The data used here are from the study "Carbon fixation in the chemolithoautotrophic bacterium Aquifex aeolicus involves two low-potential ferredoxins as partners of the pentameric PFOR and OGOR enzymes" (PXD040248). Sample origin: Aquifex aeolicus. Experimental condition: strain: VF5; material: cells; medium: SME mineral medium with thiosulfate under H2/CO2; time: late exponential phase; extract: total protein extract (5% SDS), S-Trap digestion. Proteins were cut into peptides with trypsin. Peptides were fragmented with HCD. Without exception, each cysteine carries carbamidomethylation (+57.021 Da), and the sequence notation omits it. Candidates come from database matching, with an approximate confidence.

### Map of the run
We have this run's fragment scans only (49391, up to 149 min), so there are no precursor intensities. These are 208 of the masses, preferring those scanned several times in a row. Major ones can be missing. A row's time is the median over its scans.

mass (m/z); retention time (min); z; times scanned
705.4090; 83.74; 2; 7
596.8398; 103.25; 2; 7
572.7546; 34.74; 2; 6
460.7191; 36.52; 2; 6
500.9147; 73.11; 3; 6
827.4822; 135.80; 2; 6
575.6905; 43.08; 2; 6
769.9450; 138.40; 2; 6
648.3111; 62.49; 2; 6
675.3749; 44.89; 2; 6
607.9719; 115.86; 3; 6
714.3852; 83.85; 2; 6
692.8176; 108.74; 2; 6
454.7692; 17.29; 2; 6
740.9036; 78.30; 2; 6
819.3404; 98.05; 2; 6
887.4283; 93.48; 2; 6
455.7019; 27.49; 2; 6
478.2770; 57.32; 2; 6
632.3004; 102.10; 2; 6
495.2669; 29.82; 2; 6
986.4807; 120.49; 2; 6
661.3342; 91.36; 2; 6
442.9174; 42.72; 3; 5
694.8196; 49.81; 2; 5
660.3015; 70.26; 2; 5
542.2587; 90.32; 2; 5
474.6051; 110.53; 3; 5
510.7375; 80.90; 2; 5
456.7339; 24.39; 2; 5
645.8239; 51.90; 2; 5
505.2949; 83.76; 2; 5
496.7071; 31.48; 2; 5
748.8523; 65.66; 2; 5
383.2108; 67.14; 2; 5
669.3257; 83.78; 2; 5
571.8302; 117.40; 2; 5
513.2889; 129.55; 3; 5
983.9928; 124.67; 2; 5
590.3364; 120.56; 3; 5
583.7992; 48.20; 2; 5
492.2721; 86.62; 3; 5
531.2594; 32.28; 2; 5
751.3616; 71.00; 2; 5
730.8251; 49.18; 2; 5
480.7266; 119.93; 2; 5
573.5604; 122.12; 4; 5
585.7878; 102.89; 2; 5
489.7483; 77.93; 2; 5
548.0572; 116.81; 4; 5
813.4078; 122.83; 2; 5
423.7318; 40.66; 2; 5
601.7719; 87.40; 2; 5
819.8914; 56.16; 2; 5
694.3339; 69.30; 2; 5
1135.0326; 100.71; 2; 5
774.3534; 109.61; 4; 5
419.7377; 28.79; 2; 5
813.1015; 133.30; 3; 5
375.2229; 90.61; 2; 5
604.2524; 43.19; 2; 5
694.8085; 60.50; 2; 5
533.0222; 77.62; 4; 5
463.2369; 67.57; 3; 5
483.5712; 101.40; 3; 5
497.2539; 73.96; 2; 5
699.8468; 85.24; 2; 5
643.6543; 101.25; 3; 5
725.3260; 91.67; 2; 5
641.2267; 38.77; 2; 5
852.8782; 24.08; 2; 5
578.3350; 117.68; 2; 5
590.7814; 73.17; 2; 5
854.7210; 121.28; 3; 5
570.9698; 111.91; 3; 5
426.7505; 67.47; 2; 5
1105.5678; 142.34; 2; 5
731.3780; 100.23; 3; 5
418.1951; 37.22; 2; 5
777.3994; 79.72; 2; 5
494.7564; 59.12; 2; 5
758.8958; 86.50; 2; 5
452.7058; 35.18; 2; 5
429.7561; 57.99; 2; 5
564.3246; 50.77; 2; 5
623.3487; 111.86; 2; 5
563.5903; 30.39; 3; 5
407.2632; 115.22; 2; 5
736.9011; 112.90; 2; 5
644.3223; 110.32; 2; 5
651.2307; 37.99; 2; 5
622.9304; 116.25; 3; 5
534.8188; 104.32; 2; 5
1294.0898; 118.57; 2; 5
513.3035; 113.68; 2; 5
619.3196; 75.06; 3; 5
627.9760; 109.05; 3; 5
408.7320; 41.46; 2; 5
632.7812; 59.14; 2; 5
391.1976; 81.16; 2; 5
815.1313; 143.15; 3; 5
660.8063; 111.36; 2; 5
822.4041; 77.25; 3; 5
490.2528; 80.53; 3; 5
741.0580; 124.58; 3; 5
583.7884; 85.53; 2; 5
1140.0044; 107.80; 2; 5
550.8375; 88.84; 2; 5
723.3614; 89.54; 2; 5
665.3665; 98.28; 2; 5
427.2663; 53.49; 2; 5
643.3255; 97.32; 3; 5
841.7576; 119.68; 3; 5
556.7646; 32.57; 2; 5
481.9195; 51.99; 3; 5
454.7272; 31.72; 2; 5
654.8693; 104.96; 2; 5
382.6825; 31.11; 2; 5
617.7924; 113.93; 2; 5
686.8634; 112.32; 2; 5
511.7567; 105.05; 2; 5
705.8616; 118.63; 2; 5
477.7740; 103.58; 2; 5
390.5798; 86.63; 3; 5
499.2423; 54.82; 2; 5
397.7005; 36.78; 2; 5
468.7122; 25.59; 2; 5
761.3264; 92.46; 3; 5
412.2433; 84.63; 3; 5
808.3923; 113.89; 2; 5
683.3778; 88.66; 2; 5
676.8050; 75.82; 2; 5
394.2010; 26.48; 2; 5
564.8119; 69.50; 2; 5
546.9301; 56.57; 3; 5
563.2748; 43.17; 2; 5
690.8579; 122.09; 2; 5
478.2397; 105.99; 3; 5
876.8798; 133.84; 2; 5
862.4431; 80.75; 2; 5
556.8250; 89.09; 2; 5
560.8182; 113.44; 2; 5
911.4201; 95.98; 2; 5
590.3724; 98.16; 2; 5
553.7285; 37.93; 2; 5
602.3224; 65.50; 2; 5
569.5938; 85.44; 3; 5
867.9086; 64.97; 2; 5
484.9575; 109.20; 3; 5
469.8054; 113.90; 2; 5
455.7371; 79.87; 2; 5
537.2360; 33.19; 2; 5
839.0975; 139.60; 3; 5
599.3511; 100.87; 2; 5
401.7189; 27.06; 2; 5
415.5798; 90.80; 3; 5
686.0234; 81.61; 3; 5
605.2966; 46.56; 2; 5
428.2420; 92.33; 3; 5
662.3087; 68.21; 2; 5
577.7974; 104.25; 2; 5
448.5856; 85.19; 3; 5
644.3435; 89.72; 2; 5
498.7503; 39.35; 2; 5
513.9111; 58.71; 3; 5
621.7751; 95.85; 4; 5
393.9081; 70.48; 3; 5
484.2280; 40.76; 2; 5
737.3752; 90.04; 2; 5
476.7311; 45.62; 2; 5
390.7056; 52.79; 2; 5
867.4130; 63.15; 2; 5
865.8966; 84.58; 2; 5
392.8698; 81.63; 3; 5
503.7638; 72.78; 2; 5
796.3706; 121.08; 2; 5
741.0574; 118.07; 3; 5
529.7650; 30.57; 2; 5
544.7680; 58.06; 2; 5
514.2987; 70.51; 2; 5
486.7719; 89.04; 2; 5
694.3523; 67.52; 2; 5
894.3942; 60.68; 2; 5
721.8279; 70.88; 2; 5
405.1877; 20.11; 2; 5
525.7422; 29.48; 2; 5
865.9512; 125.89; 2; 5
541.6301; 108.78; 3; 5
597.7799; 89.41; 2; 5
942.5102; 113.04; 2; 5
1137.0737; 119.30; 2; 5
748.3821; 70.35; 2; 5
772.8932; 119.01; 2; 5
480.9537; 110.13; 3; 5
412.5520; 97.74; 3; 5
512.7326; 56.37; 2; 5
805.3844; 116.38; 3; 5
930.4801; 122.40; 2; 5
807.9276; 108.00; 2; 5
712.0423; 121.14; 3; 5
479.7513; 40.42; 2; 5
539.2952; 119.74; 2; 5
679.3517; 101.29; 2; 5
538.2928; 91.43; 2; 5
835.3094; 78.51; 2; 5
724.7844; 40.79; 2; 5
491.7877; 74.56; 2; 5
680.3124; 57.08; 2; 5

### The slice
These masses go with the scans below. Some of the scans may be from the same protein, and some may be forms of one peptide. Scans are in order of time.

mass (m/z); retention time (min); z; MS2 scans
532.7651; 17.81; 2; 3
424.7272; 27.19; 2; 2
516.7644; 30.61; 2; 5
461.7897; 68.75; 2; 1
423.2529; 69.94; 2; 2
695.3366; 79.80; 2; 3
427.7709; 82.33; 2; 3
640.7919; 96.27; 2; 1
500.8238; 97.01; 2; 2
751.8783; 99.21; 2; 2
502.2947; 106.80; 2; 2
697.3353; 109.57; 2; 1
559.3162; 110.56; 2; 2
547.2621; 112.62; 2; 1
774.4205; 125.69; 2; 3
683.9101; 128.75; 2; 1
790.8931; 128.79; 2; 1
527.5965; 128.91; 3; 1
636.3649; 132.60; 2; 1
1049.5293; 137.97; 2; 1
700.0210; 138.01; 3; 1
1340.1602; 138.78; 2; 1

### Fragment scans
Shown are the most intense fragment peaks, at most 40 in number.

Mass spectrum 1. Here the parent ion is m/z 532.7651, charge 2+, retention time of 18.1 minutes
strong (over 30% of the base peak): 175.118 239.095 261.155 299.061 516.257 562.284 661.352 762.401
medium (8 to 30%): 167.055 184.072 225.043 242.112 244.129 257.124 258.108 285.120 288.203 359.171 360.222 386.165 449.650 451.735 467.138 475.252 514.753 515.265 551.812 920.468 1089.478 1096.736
Peptide: GSGTTVSDVNK
Conf.: 99%
From: Signal recognition particle protein (ffh, O67615)
Fragment matches:
y5: 562.284
y7: 762.401
y6: 661.352
y2: 261.155
y9: 920.468
y9-H2O++: 451.735
y4: 475.252
y3: 360.222
y2-NH3: 244.129
b5-H2O: 386.165
b4-H2O: 285.120
b3-H2O: 184.072

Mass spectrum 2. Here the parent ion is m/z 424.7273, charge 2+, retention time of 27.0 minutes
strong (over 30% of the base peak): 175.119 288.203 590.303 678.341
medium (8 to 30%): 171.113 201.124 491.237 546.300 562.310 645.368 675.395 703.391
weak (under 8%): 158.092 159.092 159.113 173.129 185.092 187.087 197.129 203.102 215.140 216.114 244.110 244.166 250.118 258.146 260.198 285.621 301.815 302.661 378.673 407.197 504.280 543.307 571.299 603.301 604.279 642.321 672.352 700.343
Peptide: AVSSTDLR
Conf.: 95%
From: Signal recognition particle protein (ffh, O67615)
Fragment matches:
y6: 678.341
y2: 288.203
y1: 175.119
b2: 171.113
y4: 504.280
b3: 258.146
y1-NH3: 158.092

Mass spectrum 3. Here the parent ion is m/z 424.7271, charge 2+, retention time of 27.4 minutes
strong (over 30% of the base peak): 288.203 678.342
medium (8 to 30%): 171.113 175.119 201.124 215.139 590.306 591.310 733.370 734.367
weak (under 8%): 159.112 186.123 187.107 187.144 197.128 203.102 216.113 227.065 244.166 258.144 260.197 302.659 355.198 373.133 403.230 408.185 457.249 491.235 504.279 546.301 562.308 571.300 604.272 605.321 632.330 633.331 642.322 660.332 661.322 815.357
The same precursor as scan 2 and at about the same time. The peaks in common include that scan's b2, b3, y1, y2, y4 and y6.
Peptide: AVSSTDLR
Conf.: 99%
From: Signal recognition particle protein (ffh, O67615)
Fragment matches:
y6: 678.342
y2: 288.203
y1: 175.119
b2: 171.113
y5: 591.310
y4: 504.279
y6-H2O: 660.332
y3: 403.230
b3: 258.144
internal VS: 187.107
internal VS-CO: 159.112
y6-NH3: 661.322

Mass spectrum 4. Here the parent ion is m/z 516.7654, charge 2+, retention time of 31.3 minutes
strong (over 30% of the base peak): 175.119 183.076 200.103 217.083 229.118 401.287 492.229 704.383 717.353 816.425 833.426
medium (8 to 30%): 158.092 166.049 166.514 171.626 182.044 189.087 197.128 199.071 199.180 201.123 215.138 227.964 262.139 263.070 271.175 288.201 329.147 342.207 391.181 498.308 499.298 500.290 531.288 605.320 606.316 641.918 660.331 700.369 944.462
Peptide: AQEVITEDK
Conf.: 99%
From: Signal recognition particle protein (ffh, O67615)
Fragment matches:
y7: 833.426
b2: 200.103
y4: 492.229
y6: 704.383
b2-NH3: 183.076
y5: 605.320
y2: 262.139
y8-NH3: 944.462
b3: 329.147
y3: 391.181

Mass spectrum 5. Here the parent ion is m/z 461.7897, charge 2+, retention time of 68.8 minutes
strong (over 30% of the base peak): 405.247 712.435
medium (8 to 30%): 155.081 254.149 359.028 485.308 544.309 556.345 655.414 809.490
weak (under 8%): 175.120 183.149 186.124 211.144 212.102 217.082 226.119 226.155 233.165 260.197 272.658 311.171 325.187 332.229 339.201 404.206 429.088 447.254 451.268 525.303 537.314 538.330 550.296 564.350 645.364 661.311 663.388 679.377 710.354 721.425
Peptide: IPGVAPQLK
Conf.: 99%
From: Signal recognition particle protein (ffh, O67615)
Fragment matches:
y8++: 405.247
y7: 712.435
y4: 485.308
y8: 809.490
y5: 556.345
internal PG: 155.081
internal PGV: 254.149
y6: 655.414
internal PGVA: 325.187
a2: 183.149
b2: 211.144
internal PQ: 226.119
b7: 663.388
y2: 260.197
internal PQL: 339.201
internal PGVAPQ: 550.296

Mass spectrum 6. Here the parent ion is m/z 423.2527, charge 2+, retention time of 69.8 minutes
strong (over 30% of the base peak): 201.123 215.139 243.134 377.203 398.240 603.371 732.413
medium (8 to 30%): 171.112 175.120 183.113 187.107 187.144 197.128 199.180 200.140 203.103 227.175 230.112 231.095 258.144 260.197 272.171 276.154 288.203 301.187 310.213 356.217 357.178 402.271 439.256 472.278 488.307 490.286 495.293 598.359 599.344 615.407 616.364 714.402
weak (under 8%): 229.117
Peptide: LELLTEK
Conf.: 98%
From: Signal recognition particle protein (ffh, O67615)
Fragment matches:
a2: 215.139
y5: 603.371
b2: 243.134
y6: 732.413
y3: 377.203
y4: 490.286
y2: 276.154
y6-H2O: 714.402
b3: 356.217
y2-H2O: 258.144
internal TE: 231.095
y4-H2O: 472.278
internal LL: 227.175
internal TE-CO: 203.103
internal LL-CO: 199.180

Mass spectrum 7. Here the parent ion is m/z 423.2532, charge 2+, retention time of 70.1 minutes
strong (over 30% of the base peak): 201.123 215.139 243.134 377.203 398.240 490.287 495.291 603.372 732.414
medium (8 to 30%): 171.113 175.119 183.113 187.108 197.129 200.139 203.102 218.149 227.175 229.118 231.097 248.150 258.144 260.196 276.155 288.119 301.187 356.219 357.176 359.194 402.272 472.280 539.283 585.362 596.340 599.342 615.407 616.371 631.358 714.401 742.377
The same precursor as scan 6 and at about the same time. Recurring here: scan 6's b2, b3, y2, y3, y4, y5 and y6.
Peptide: LELLTEK
Conf.: 98%
From: Signal recognition particle protein (ffh, O67615)
Fragment matches:
a2: 215.139
y5: 603.372
b2: 243.134
y6: 732.414
y3: 377.203
y4: 490.287
internal TE: 231.097
y6-H2O: 714.401
internal TE-CO: 203.102
y2: 276.155
y2-H2O: 258.144
y4-H2O: 472.280
y5-H2O: 585.362
b3: 356.219
internal LL: 227.175
y3-H2O: 359.194

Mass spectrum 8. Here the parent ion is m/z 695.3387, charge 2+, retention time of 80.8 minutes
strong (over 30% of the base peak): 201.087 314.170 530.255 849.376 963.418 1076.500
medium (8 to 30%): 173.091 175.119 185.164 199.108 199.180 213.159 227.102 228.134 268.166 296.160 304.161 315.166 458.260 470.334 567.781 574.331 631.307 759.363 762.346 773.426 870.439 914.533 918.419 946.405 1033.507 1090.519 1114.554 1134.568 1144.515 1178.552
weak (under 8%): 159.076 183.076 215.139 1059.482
Peptide: EAIINSMTPEER
Conf.: 99%
From: Signal recognition particle protein (ffh, O67615)
Fragment matches:
y8: 963.418
y9: 1076.500
b2: 201.087
y7: 849.376
b3: 314.170
y4: 530.255
y5: 631.307
y6: 762.346
y1: 175.119
b7: 759.363
y2: 304.161
internal PE: 227.102
a2: 173.091
internal TP: 199.108
b3-H2O: 296.160
internal INS: 315.166
internal IN: 228.134
b2-H2O: 183.076
y9-NH3: 1059.482

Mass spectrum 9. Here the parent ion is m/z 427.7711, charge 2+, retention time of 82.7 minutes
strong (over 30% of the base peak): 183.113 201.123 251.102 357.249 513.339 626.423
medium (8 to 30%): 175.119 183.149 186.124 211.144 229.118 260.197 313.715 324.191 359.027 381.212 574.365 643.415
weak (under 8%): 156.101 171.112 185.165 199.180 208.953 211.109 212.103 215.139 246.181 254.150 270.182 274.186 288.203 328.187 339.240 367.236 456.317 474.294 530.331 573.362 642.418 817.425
Peptide: EVLGVPIK
Conf.: 99%
From: Signal recognition particle protein (ffh, O67615)
Fragment matches:
y3: 357.249
y5: 513.339
a2: 201.123
y6: 626.423
internal PI-CO: 183.149
b3-H2O: 324.191
internal PI: 211.144
b2: 229.118
b4-H2O: 381.212
y2: 260.197
y6++: 313.715
y4: 456.317
b2-H2O: 211.109
y3-H2O: 339.240
internal LG: 171.112
internal VLG: 270.182
internal GVP: 254.150
internal LGVP: 367.236

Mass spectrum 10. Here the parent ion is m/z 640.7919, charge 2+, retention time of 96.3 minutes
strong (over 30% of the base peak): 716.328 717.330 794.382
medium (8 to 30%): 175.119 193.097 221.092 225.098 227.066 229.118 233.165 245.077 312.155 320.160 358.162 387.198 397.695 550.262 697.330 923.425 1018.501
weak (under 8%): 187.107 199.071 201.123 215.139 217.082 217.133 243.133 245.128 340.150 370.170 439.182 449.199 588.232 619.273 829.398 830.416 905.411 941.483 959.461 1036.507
Peptide: EDIEPFYPDR
Conf.: 99%
From: Signal recognition particle protein (ffh, O67615)
Fragment matches:
y6: 794.382
b2: 245.077
y3: 387.198
y6++: 397.695
y7: 923.425
internal DI: 229.118
y1: 175.119
y4: 550.262
b2-H2O: 227.066
y5: 697.330
b3: 358.162
y8-H2O: 1018.501
internal PF-CO: 217.133
b3-H2O: 340.150
internal DI-CO: 201.123
internal IE: 243.133
internal PF: 245.128
y7-H2O: 905.411
internal IE-CO: 215.139
y8: 1036.507
y3-NH3: 370.170
a2: 217.082

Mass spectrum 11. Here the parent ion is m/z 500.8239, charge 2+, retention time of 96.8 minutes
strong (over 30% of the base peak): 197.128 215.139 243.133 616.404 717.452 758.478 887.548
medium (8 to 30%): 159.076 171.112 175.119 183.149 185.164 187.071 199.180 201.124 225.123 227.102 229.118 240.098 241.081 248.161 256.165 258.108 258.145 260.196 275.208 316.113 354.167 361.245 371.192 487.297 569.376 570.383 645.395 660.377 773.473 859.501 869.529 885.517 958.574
Peptide: LGLTGVVITK
Conf.: 99%
From: Signal recognition particle protein (ffh, O67615)
Fragment matches:
y7: 717.452
y6: 616.404
b2: 171.112
y2: 248.161
y3: 361.245
internal TGV: 258.145
internal GVV: 256.165

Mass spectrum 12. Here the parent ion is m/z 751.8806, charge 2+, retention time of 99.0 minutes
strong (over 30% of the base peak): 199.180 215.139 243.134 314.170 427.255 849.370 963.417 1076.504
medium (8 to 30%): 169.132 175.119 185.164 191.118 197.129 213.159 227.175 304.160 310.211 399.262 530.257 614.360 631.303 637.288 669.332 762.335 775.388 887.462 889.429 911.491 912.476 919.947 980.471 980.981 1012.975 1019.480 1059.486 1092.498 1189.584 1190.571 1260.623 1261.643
Compared with scan 8, the neutral mass is about 113.08 Da heavier. The peaks in common include scan 8's y1, y2, y4, y5, y7, y8 and y9. Shifted by that mass: that scan's b2 to 314.170 (b3 here), b3 to 427.255 (b4 here).
Peptide: IEAIINSMTPEER
Conf.: 99%
From: Signal recognition particle protein (ffh, O67615)
Fragment matches:
y8: 963.417
b3: 314.170
y9: 1076.504
b2: 243.134
internal II-CO: 199.180
y7: 849.370
b4: 427.255
a2: 215.139
y4: 530.257
y11: 1260.623
y5: 631.303
a4: 399.262
y10: 1189.584
internal II: 227.175
y1: 175.119
y2: 304.160

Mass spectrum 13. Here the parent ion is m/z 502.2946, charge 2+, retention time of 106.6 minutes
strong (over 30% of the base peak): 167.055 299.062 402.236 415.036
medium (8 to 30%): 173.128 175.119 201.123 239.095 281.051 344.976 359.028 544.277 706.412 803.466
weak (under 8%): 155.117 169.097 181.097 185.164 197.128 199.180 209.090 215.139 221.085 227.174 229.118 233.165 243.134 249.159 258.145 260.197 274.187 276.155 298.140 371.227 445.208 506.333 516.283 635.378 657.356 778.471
Peptide: LSPAEFVIK
Conf.: 99%
From: Signal recognition particle protein (ffh, O67615)
Fragment matches:
y7++: 402.236
y7: 803.466
a2: 173.128
y6: 706.412
b2: 201.123
internal PAEFV: 544.277
internal PAEF: 445.208
y2: 260.197
y5: 635.378
internal PAE: 298.140
internal PAEFVI: 657.356
y4: 506.333

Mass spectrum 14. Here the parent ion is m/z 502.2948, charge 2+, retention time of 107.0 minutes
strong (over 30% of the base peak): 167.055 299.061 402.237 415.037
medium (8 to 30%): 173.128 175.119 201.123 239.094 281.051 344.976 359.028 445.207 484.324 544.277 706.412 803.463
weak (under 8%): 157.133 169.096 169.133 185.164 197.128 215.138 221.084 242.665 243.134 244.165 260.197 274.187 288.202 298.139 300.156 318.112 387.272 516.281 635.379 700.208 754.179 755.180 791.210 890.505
The same precursor as scan 13 and at about the same time. Shared peaks include scan 13's b2, y2, y5, y6, y7 and y7++.
Peptide: LSPAEFVIK
Conf.: 99%
From: Signal recognition particle protein (ffh, O67615)
Fragment matches:
y7++: 402.237
y7: 803.463
a2: 173.128
y6: 706.412
internal PAEF: 445.207
b2: 201.123
internal PAEFV: 544.277
y5: 635.379
y2: 260.197
internal PAE: 298.139
y8: 890.505

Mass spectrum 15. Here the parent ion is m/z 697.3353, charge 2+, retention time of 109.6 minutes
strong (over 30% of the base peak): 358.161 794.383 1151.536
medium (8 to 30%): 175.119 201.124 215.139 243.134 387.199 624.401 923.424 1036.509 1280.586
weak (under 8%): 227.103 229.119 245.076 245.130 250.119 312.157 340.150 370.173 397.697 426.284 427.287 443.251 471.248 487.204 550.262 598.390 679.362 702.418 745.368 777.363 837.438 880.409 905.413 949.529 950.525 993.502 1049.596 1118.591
Relative to scan 10, this peptide measures about 113.09 Da heavier. Shared peaks include that scan's y1, y3, y4, y6, y6++, y7 and y8. Moved by the same mass: that scan's b2 to 358.161 (b3 here), b3 to 471.248 (b4 here).
Peptide: IEDIEPFYPDR
Conf.: 99%
From: Signal recognition particle protein (ffh, O67615)
Fragment matches:
y6: 794.383
b3: 358.161
y9: 1151.536
y7: 923.424
b2: 243.134
a2: 215.139
y1: 175.119
y3: 387.199
internal DI-CO: 201.124
y8: 1036.509
y10: 1280.586
a4: 443.251
internal EDIE: 487.204
internal ED: 245.076
internal DI: 229.119
y7-H2O: 905.413
y4: 550.262
y3-NH3: 370.173
y6++: 397.697
internal PF: 245.130
b4: 471.248
b3-H2O: 340.150
internal EP: 227.103
y6-NH3: 777.363

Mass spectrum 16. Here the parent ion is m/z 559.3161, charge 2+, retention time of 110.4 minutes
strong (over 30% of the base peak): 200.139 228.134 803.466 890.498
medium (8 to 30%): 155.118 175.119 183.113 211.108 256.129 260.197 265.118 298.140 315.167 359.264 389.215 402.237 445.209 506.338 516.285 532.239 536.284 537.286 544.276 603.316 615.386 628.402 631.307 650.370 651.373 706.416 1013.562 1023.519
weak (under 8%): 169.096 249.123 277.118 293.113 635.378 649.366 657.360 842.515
Compared with scan 14, this peptide measures about 114.04 Da heavier. Shared peaks include scan 14's y2, y5, y6, y7, y7++ and y8. Moved by the same mass: that scan's b2 to 315.167 (b3 here).
Peptide: NLSPAEFVIK
Conf.: 99%
From: Signal recognition particle protein (ffh, O67615)
Fragment matches:
a2: 200.139
y7: 803.466
b2: 228.134
y8: 890.498
b2-NH3: 211.108
y7++: 402.237
internal PAEFV: 544.276
internal PAEF: 445.209
b3-NH3: 298.140
b3: 315.167
y4: 506.338
y6: 706.416
y2: 260.197
y3: 359.264
internal SPA: 256.129
internal PAEFVI: 657.360
internal EF-CO: 249.123
internal EF: 277.118
internal PA: 169.096
y5: 635.378

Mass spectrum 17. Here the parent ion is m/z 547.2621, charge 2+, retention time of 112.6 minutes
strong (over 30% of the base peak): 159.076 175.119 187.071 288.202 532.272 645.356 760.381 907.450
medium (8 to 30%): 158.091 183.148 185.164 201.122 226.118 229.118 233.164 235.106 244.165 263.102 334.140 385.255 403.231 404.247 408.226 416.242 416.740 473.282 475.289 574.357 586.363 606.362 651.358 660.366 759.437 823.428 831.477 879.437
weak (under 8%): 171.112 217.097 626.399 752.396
Peptide: GEFDLEDLR
Conf.: 99%
From: Signal recognition particle protein (ffh, O67615)
Fragment matches:
y2: 288.202
y6: 760.381
y5: 645.356
y7: 907.450
a2: 159.076
b2: 187.071
y4: 532.272
y1: 175.119
internal FD: 263.102
y3: 403.231
internal FD-CO: 235.106
b3: 334.140
internal DL: 229.118
internal DL-CO: 201.122
y1-NH3: 158.091

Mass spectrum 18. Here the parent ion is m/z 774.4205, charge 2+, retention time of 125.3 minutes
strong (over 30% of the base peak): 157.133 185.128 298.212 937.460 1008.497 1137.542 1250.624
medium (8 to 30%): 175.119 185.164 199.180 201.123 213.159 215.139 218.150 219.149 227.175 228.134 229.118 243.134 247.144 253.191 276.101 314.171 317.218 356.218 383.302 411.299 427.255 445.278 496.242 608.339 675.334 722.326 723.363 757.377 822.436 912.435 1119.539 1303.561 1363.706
Peptide: LALLEADVDYQVAK
Conf.: 99%
From: Signal recognition particle protein (ffh, O67615)
Fragment matches:
b3: 298.212
y10: 1137.542
b2: 185.128
y9: 1008.497
y11: 1250.624
y8: 937.460
a2: 157.133
y6: 723.363
internal LL-CO: 199.180
y5: 608.339
internal LE: 243.134
internal LL: 227.175
y7: 822.436
internal ALLE: 427.255
internal LE-CO: 215.139
y3: 317.218
a4: 383.302
y2-NH3: 201.123
y2: 218.150
internal LEA: 314.171
y4: 445.278
internal LLE: 356.218
y10-H2O: 1119.539
b4: 411.299
y9-NH3++: 496.242
internal QV: 228.134
y12: 1363.706

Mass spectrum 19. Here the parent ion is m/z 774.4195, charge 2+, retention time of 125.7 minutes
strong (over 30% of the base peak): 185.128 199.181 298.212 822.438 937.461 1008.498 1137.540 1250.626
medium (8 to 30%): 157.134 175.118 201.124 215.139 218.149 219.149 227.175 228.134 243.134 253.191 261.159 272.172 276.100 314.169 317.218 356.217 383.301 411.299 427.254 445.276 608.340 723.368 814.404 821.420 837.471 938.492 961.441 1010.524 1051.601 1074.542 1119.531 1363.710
The same precursor as scan 18 and at about the same time. Recurring here: scan 18's y5, y6, y7, y8, y9, y10, y11 and y12.
Peptide: LALLEADVDYQVAK
Conf.: 99%
From: Signal recognition particle protein (ffh, O67615)
Fragment matches:
y10: 1137.540
b3: 298.212
b2: 185.128
y9: 1008.498
y11: 1250.626
y8: 937.461
y7: 822.438
internal LL-CO: 199.181
y5: 608.340
y6: 723.368
a2: 157.134
internal LL: 227.175
internal LE: 243.134
internal ALLE: 427.254
y10-H2O: 1119.531
internal LE-CO: 215.139
y2-NH3: 201.124
internal LLE: 356.217
y3: 317.218
y4: 445.276
internal LEA: 314.169
y12: 1363.710
y2: 218.149
b4: 411.299
a4: 383.301
internal QV: 228.134

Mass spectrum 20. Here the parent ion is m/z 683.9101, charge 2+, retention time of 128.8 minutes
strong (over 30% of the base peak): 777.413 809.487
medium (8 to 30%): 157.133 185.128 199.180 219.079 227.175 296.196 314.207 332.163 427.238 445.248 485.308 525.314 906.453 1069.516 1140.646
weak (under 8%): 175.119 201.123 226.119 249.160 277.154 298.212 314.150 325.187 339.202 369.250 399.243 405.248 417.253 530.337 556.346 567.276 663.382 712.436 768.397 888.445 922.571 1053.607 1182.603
Compared with scan 5, the neutral mass is about 444.24 Da heavier. Shared peaks include scan 5's y4, y5, y7, y8 and y8++.
Peptide: LLSMIPGVAPQLK
Conf.: 99%
From: Signal recognition particle protein (ffh, O67615)
Fragment matches:
y8: 809.487
y4: 485.308
b3: 314.207
a2: 199.180
internal LSM: 332.163
b4: 445.248
b3-H2O: 296.196
b2: 227.175
b4-H2O: 427.238
y11: 1140.646
internal SM: 219.079
y5: 556.346
a4: 417.253
y9: 922.571
y8++: 405.248
internal LSM-H2O: 314.150
internal PQL: 339.202
y7: 712.436
y10: 1053.607
internal PQ: 226.119
internal LS: 201.123
internal PGVA: 325.187
Another precursor seems to contribute: LALYEPLGEFSK (2+), giving b2 185.128, b3 298.212, y5 567.276, y7 777.413, y8 906.453, y9 1069.516, y10 1182.603

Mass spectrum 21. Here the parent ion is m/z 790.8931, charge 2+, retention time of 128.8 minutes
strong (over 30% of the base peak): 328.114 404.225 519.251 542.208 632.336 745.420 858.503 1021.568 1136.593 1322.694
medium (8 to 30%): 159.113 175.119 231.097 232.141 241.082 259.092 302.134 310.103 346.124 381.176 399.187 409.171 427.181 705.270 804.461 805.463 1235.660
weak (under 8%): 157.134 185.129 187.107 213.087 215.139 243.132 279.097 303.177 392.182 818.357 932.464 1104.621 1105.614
Peptide: EESVDYLLLDTAGR
Conf.: 99%
From: Signal recognition particle protein (ffh, O67615)
Fragment matches:
y7: 745.420
y10: 1136.593
y6: 632.336
y8: 858.503
y9: 1021.568
y5: 519.251
y12: 1322.694
y4: 404.225
b5-H2O: 542.208
b3-H2O: 328.114
b2: 259.092
a2: 231.097
y11: 1235.660
b2-H2O: 241.082
b4-H2O: 427.181
internal SVD: 302.134
b3: 346.124
internal SV-CO: 159.113
b6-H2O: 705.270
y1: 175.119
y2: 232.141
y3: 303.177
internal DY: 279.097
internal SV: 187.107
b7-H2O: 818.357
internal DYL: 392.182

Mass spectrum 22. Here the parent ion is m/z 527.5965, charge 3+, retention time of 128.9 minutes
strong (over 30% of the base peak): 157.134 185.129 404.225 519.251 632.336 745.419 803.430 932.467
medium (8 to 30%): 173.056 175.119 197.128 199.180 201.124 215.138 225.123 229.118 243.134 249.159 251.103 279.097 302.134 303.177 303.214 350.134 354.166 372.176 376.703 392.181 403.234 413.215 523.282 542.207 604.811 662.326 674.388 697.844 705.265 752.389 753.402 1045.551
Same neutral mass as scan 21, in a different charge state and at about the same time. Shared peaks include scan 21's y1, y3, y4, y5, y6 and y7.
Peptide: EESVDYLLLDTAGR
Conf.: 90%
From: Signal recognition particle protein (ffh, O67615)
Fragment matches:
y5: 519.251
y6: 632.336
y4: 404.225
y7: 745.419
b5-H2O: 542.207
y1: 175.119
internal DYL: 392.181
y3: 303.177
internal SVD: 302.134

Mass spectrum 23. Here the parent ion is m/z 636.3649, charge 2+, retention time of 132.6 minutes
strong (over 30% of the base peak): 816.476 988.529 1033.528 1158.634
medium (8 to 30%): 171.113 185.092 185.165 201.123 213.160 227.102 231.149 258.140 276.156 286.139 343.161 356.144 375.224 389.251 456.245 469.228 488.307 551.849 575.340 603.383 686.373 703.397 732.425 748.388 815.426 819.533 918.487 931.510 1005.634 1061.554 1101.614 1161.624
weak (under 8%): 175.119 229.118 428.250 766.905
Peptide: LGLGDIQSLVEK
Conf.: 99%
From: Signal recognition particle protein (ffh, O67615)
Fragment matches:
y9: 988.529
y11: 1158.634
y7: 816.476
b2: 171.113
y6: 703.397
y5: 575.340
y8: 931.510
internal LV-CO: 185.165
y3: 375.224
internal LGD: 286.139
y10: 1101.614
b5: 456.245
y2: 276.156
y6-NH3: 686.373
y4: 488.307
internal GLGD: 343.161
internal LV: 213.160
internal SL: 201.123
a5: 428.250
internal DI: 229.118

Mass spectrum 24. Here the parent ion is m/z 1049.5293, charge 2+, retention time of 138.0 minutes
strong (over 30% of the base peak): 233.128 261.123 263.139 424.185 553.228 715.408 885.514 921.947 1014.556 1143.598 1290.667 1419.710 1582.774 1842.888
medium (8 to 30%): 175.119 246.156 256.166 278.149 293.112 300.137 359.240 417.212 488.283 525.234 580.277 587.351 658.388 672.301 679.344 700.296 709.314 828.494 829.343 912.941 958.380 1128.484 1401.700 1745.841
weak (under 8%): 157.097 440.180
Peptide: VGVPYYEFEEGLGAVEIAR
Conf.: 99%
From: Signal recognition particle protein (ffh, O67615)
Fragment matches:
y12: 1290.667
y9: 885.514
y7: 715.408
y13: 1419.710
y14: 1582.774
internal PY: 261.123
y11: 1143.598
internal PY-CO: 233.128
y10: 1014.556
internal PYYE: 553.228
y16++: 921.947
y16: 1842.888
internal PYY: 424.185
y4: 488.283
y15: 1745.841
y8: 828.494
y2: 246.156
internal PYYEFE: 829.343
y5: 587.351
internal PYYEF: 700.296
y3: 359.240
y1: 175.119
y6: 658.388
y13-H2O: 1401.700
internal YE: 293.112
y16-H2O++: 912.941
b3: 256.166
internal GVPY: 417.212
b6: 679.344
internal YEF: 440.180
b2: 157.097

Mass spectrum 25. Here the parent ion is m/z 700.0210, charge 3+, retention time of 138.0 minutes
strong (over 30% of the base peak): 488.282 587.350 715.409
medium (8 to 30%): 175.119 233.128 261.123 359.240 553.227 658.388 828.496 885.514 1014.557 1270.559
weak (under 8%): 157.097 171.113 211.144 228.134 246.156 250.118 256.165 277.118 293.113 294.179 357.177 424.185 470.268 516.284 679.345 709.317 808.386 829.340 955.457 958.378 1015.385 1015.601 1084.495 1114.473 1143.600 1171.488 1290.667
Same neutral mass as scan 24, at another charge and at about the same time. Shared peaks include that scan's y5, y6, y7, y8, y9, y10, y11 and y12.
Peptide: VGVPYYEFEEGLGAVEIAR
Conf.: 99%
From: Signal recognition particle protein (ffh, O67615)
Fragment matches:
y7: 715.409
y4: 488.282
y5: 587.350
y6: 658.388
y9: 885.514
y3: 359.240
internal PYYE: 553.227
b11: 1270.559
y1: 175.119
internal PY: 261.123
y10: 1014.557
y8: 828.496
internal PY-CO: 233.128
internal PYYEFE: 829.340
internal PYY: 424.185
y11: 1143.600
y2: 246.156
b7: 808.386
b3: 256.165
b6: 679.345
internal EF: 277.118
b2: 157.097
internal GL: 171.113
internal GLG: 228.134
y5++: 294.179
b5: 516.284
b9: 1084.495
b8: 955.457
y12: 1290.667
internal YE: 293.113
y4-H2O: 470.268
internal EGLG: 357.177

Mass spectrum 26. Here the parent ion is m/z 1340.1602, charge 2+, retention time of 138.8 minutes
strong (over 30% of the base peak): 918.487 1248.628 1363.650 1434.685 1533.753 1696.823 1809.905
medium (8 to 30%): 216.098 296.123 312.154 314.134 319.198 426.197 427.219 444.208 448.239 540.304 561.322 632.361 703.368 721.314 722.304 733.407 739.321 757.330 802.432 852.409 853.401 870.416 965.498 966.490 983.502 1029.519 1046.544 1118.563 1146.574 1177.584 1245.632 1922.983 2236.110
Peptide: EVTNPSEILYVADAMQGQTALETAK
Conf.: 99%
From: Signal recognition particle protein (ffh, O67615)
Fragment matches:
y14: 1434.685
y16: 1696.823
y15: 1533.753
y17: 1809.905
y13: 1363.650
y9: 918.487
y12: 1248.628
y11: 1177.584
internal PSEI: 427.219
y7: 733.407
y18: 1922.983
b8: 870.416
y10: 1046.544
y4: 448.239
y3: 319.198
internal PSE: 314.134
y5: 561.322
b9-H2O: 965.498
b8-H2O: 852.409
b7: 757.330
y21: 2236.110
b9: 983.502
b7-H2O: 739.321
internal PSEILY: 703.368
internal PSEIL: 540.304
b4-H2O: 426.197
y6: 632.361
b10: 1146.574
internal PSE-H2O: 296.123
b4: 444.208
y21++: 1118.563
y10-NH3: 1029.519
b3-H2O: 312.154
internal TN: 216.098
b11: 1245.632

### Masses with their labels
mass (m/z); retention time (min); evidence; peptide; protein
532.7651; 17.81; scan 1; GSGTTVSDVNK; ffh
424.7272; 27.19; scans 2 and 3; AVSSTDLR; ffh
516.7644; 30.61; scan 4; AQEVITEDK; ffh
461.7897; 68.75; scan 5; IPGVAPQLK; ffh
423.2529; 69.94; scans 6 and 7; LELLTEK; ffh
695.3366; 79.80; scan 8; EAIINSMTPEER; ffh
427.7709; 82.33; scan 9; EVLGVPIK; ffh
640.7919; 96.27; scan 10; EDIEPFYPDR; ffh
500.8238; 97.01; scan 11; LGLTGVVITK; ffh
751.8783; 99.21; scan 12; IEAIINSMTPEER; ffh
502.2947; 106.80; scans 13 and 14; LSPAEFVIK; ffh
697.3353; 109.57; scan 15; IEDIEPFYPDR; ffh
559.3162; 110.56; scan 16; NLSPAEFVIK; ffh
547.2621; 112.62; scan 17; GEFDLEDLR; ffh
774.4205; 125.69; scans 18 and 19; LALLEADVDYQVAK; ffh
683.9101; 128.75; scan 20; LLSMIPGVAPQLK; ffh
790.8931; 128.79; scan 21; EESVDYLLLDTAGR; ffh
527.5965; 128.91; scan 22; EESVDYLLLDTAGR; ffh
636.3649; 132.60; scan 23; LGLGDIQSLVEK; ffh
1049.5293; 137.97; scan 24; VGVPYYEFEEGLGAVEIAR; ffh
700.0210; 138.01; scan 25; VGVPYYEFEEGLGAVEIAR; ffh
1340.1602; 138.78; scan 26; EVTNPSEILYVADAMQGQTALETAK; ffh

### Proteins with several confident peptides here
- Scans 1, 2, 3, 4, 5, 6, 7, 8, 9, 10, 11, 12, 13, 14, 15, 16, 17, 18, 19, 20, 21, 22, 23, 24, 25 and 26: 20 peptides of Signal recognition particle protein (ffh, O67615). These scans cover residues 2-8, 36-49, 67-76, 127-134, 149-167, 175-188, 204-228, 234-243, 258-265, 273-283, 289-309, 320-328, 343-355, 367-379 and 396-406 of its 454 residues.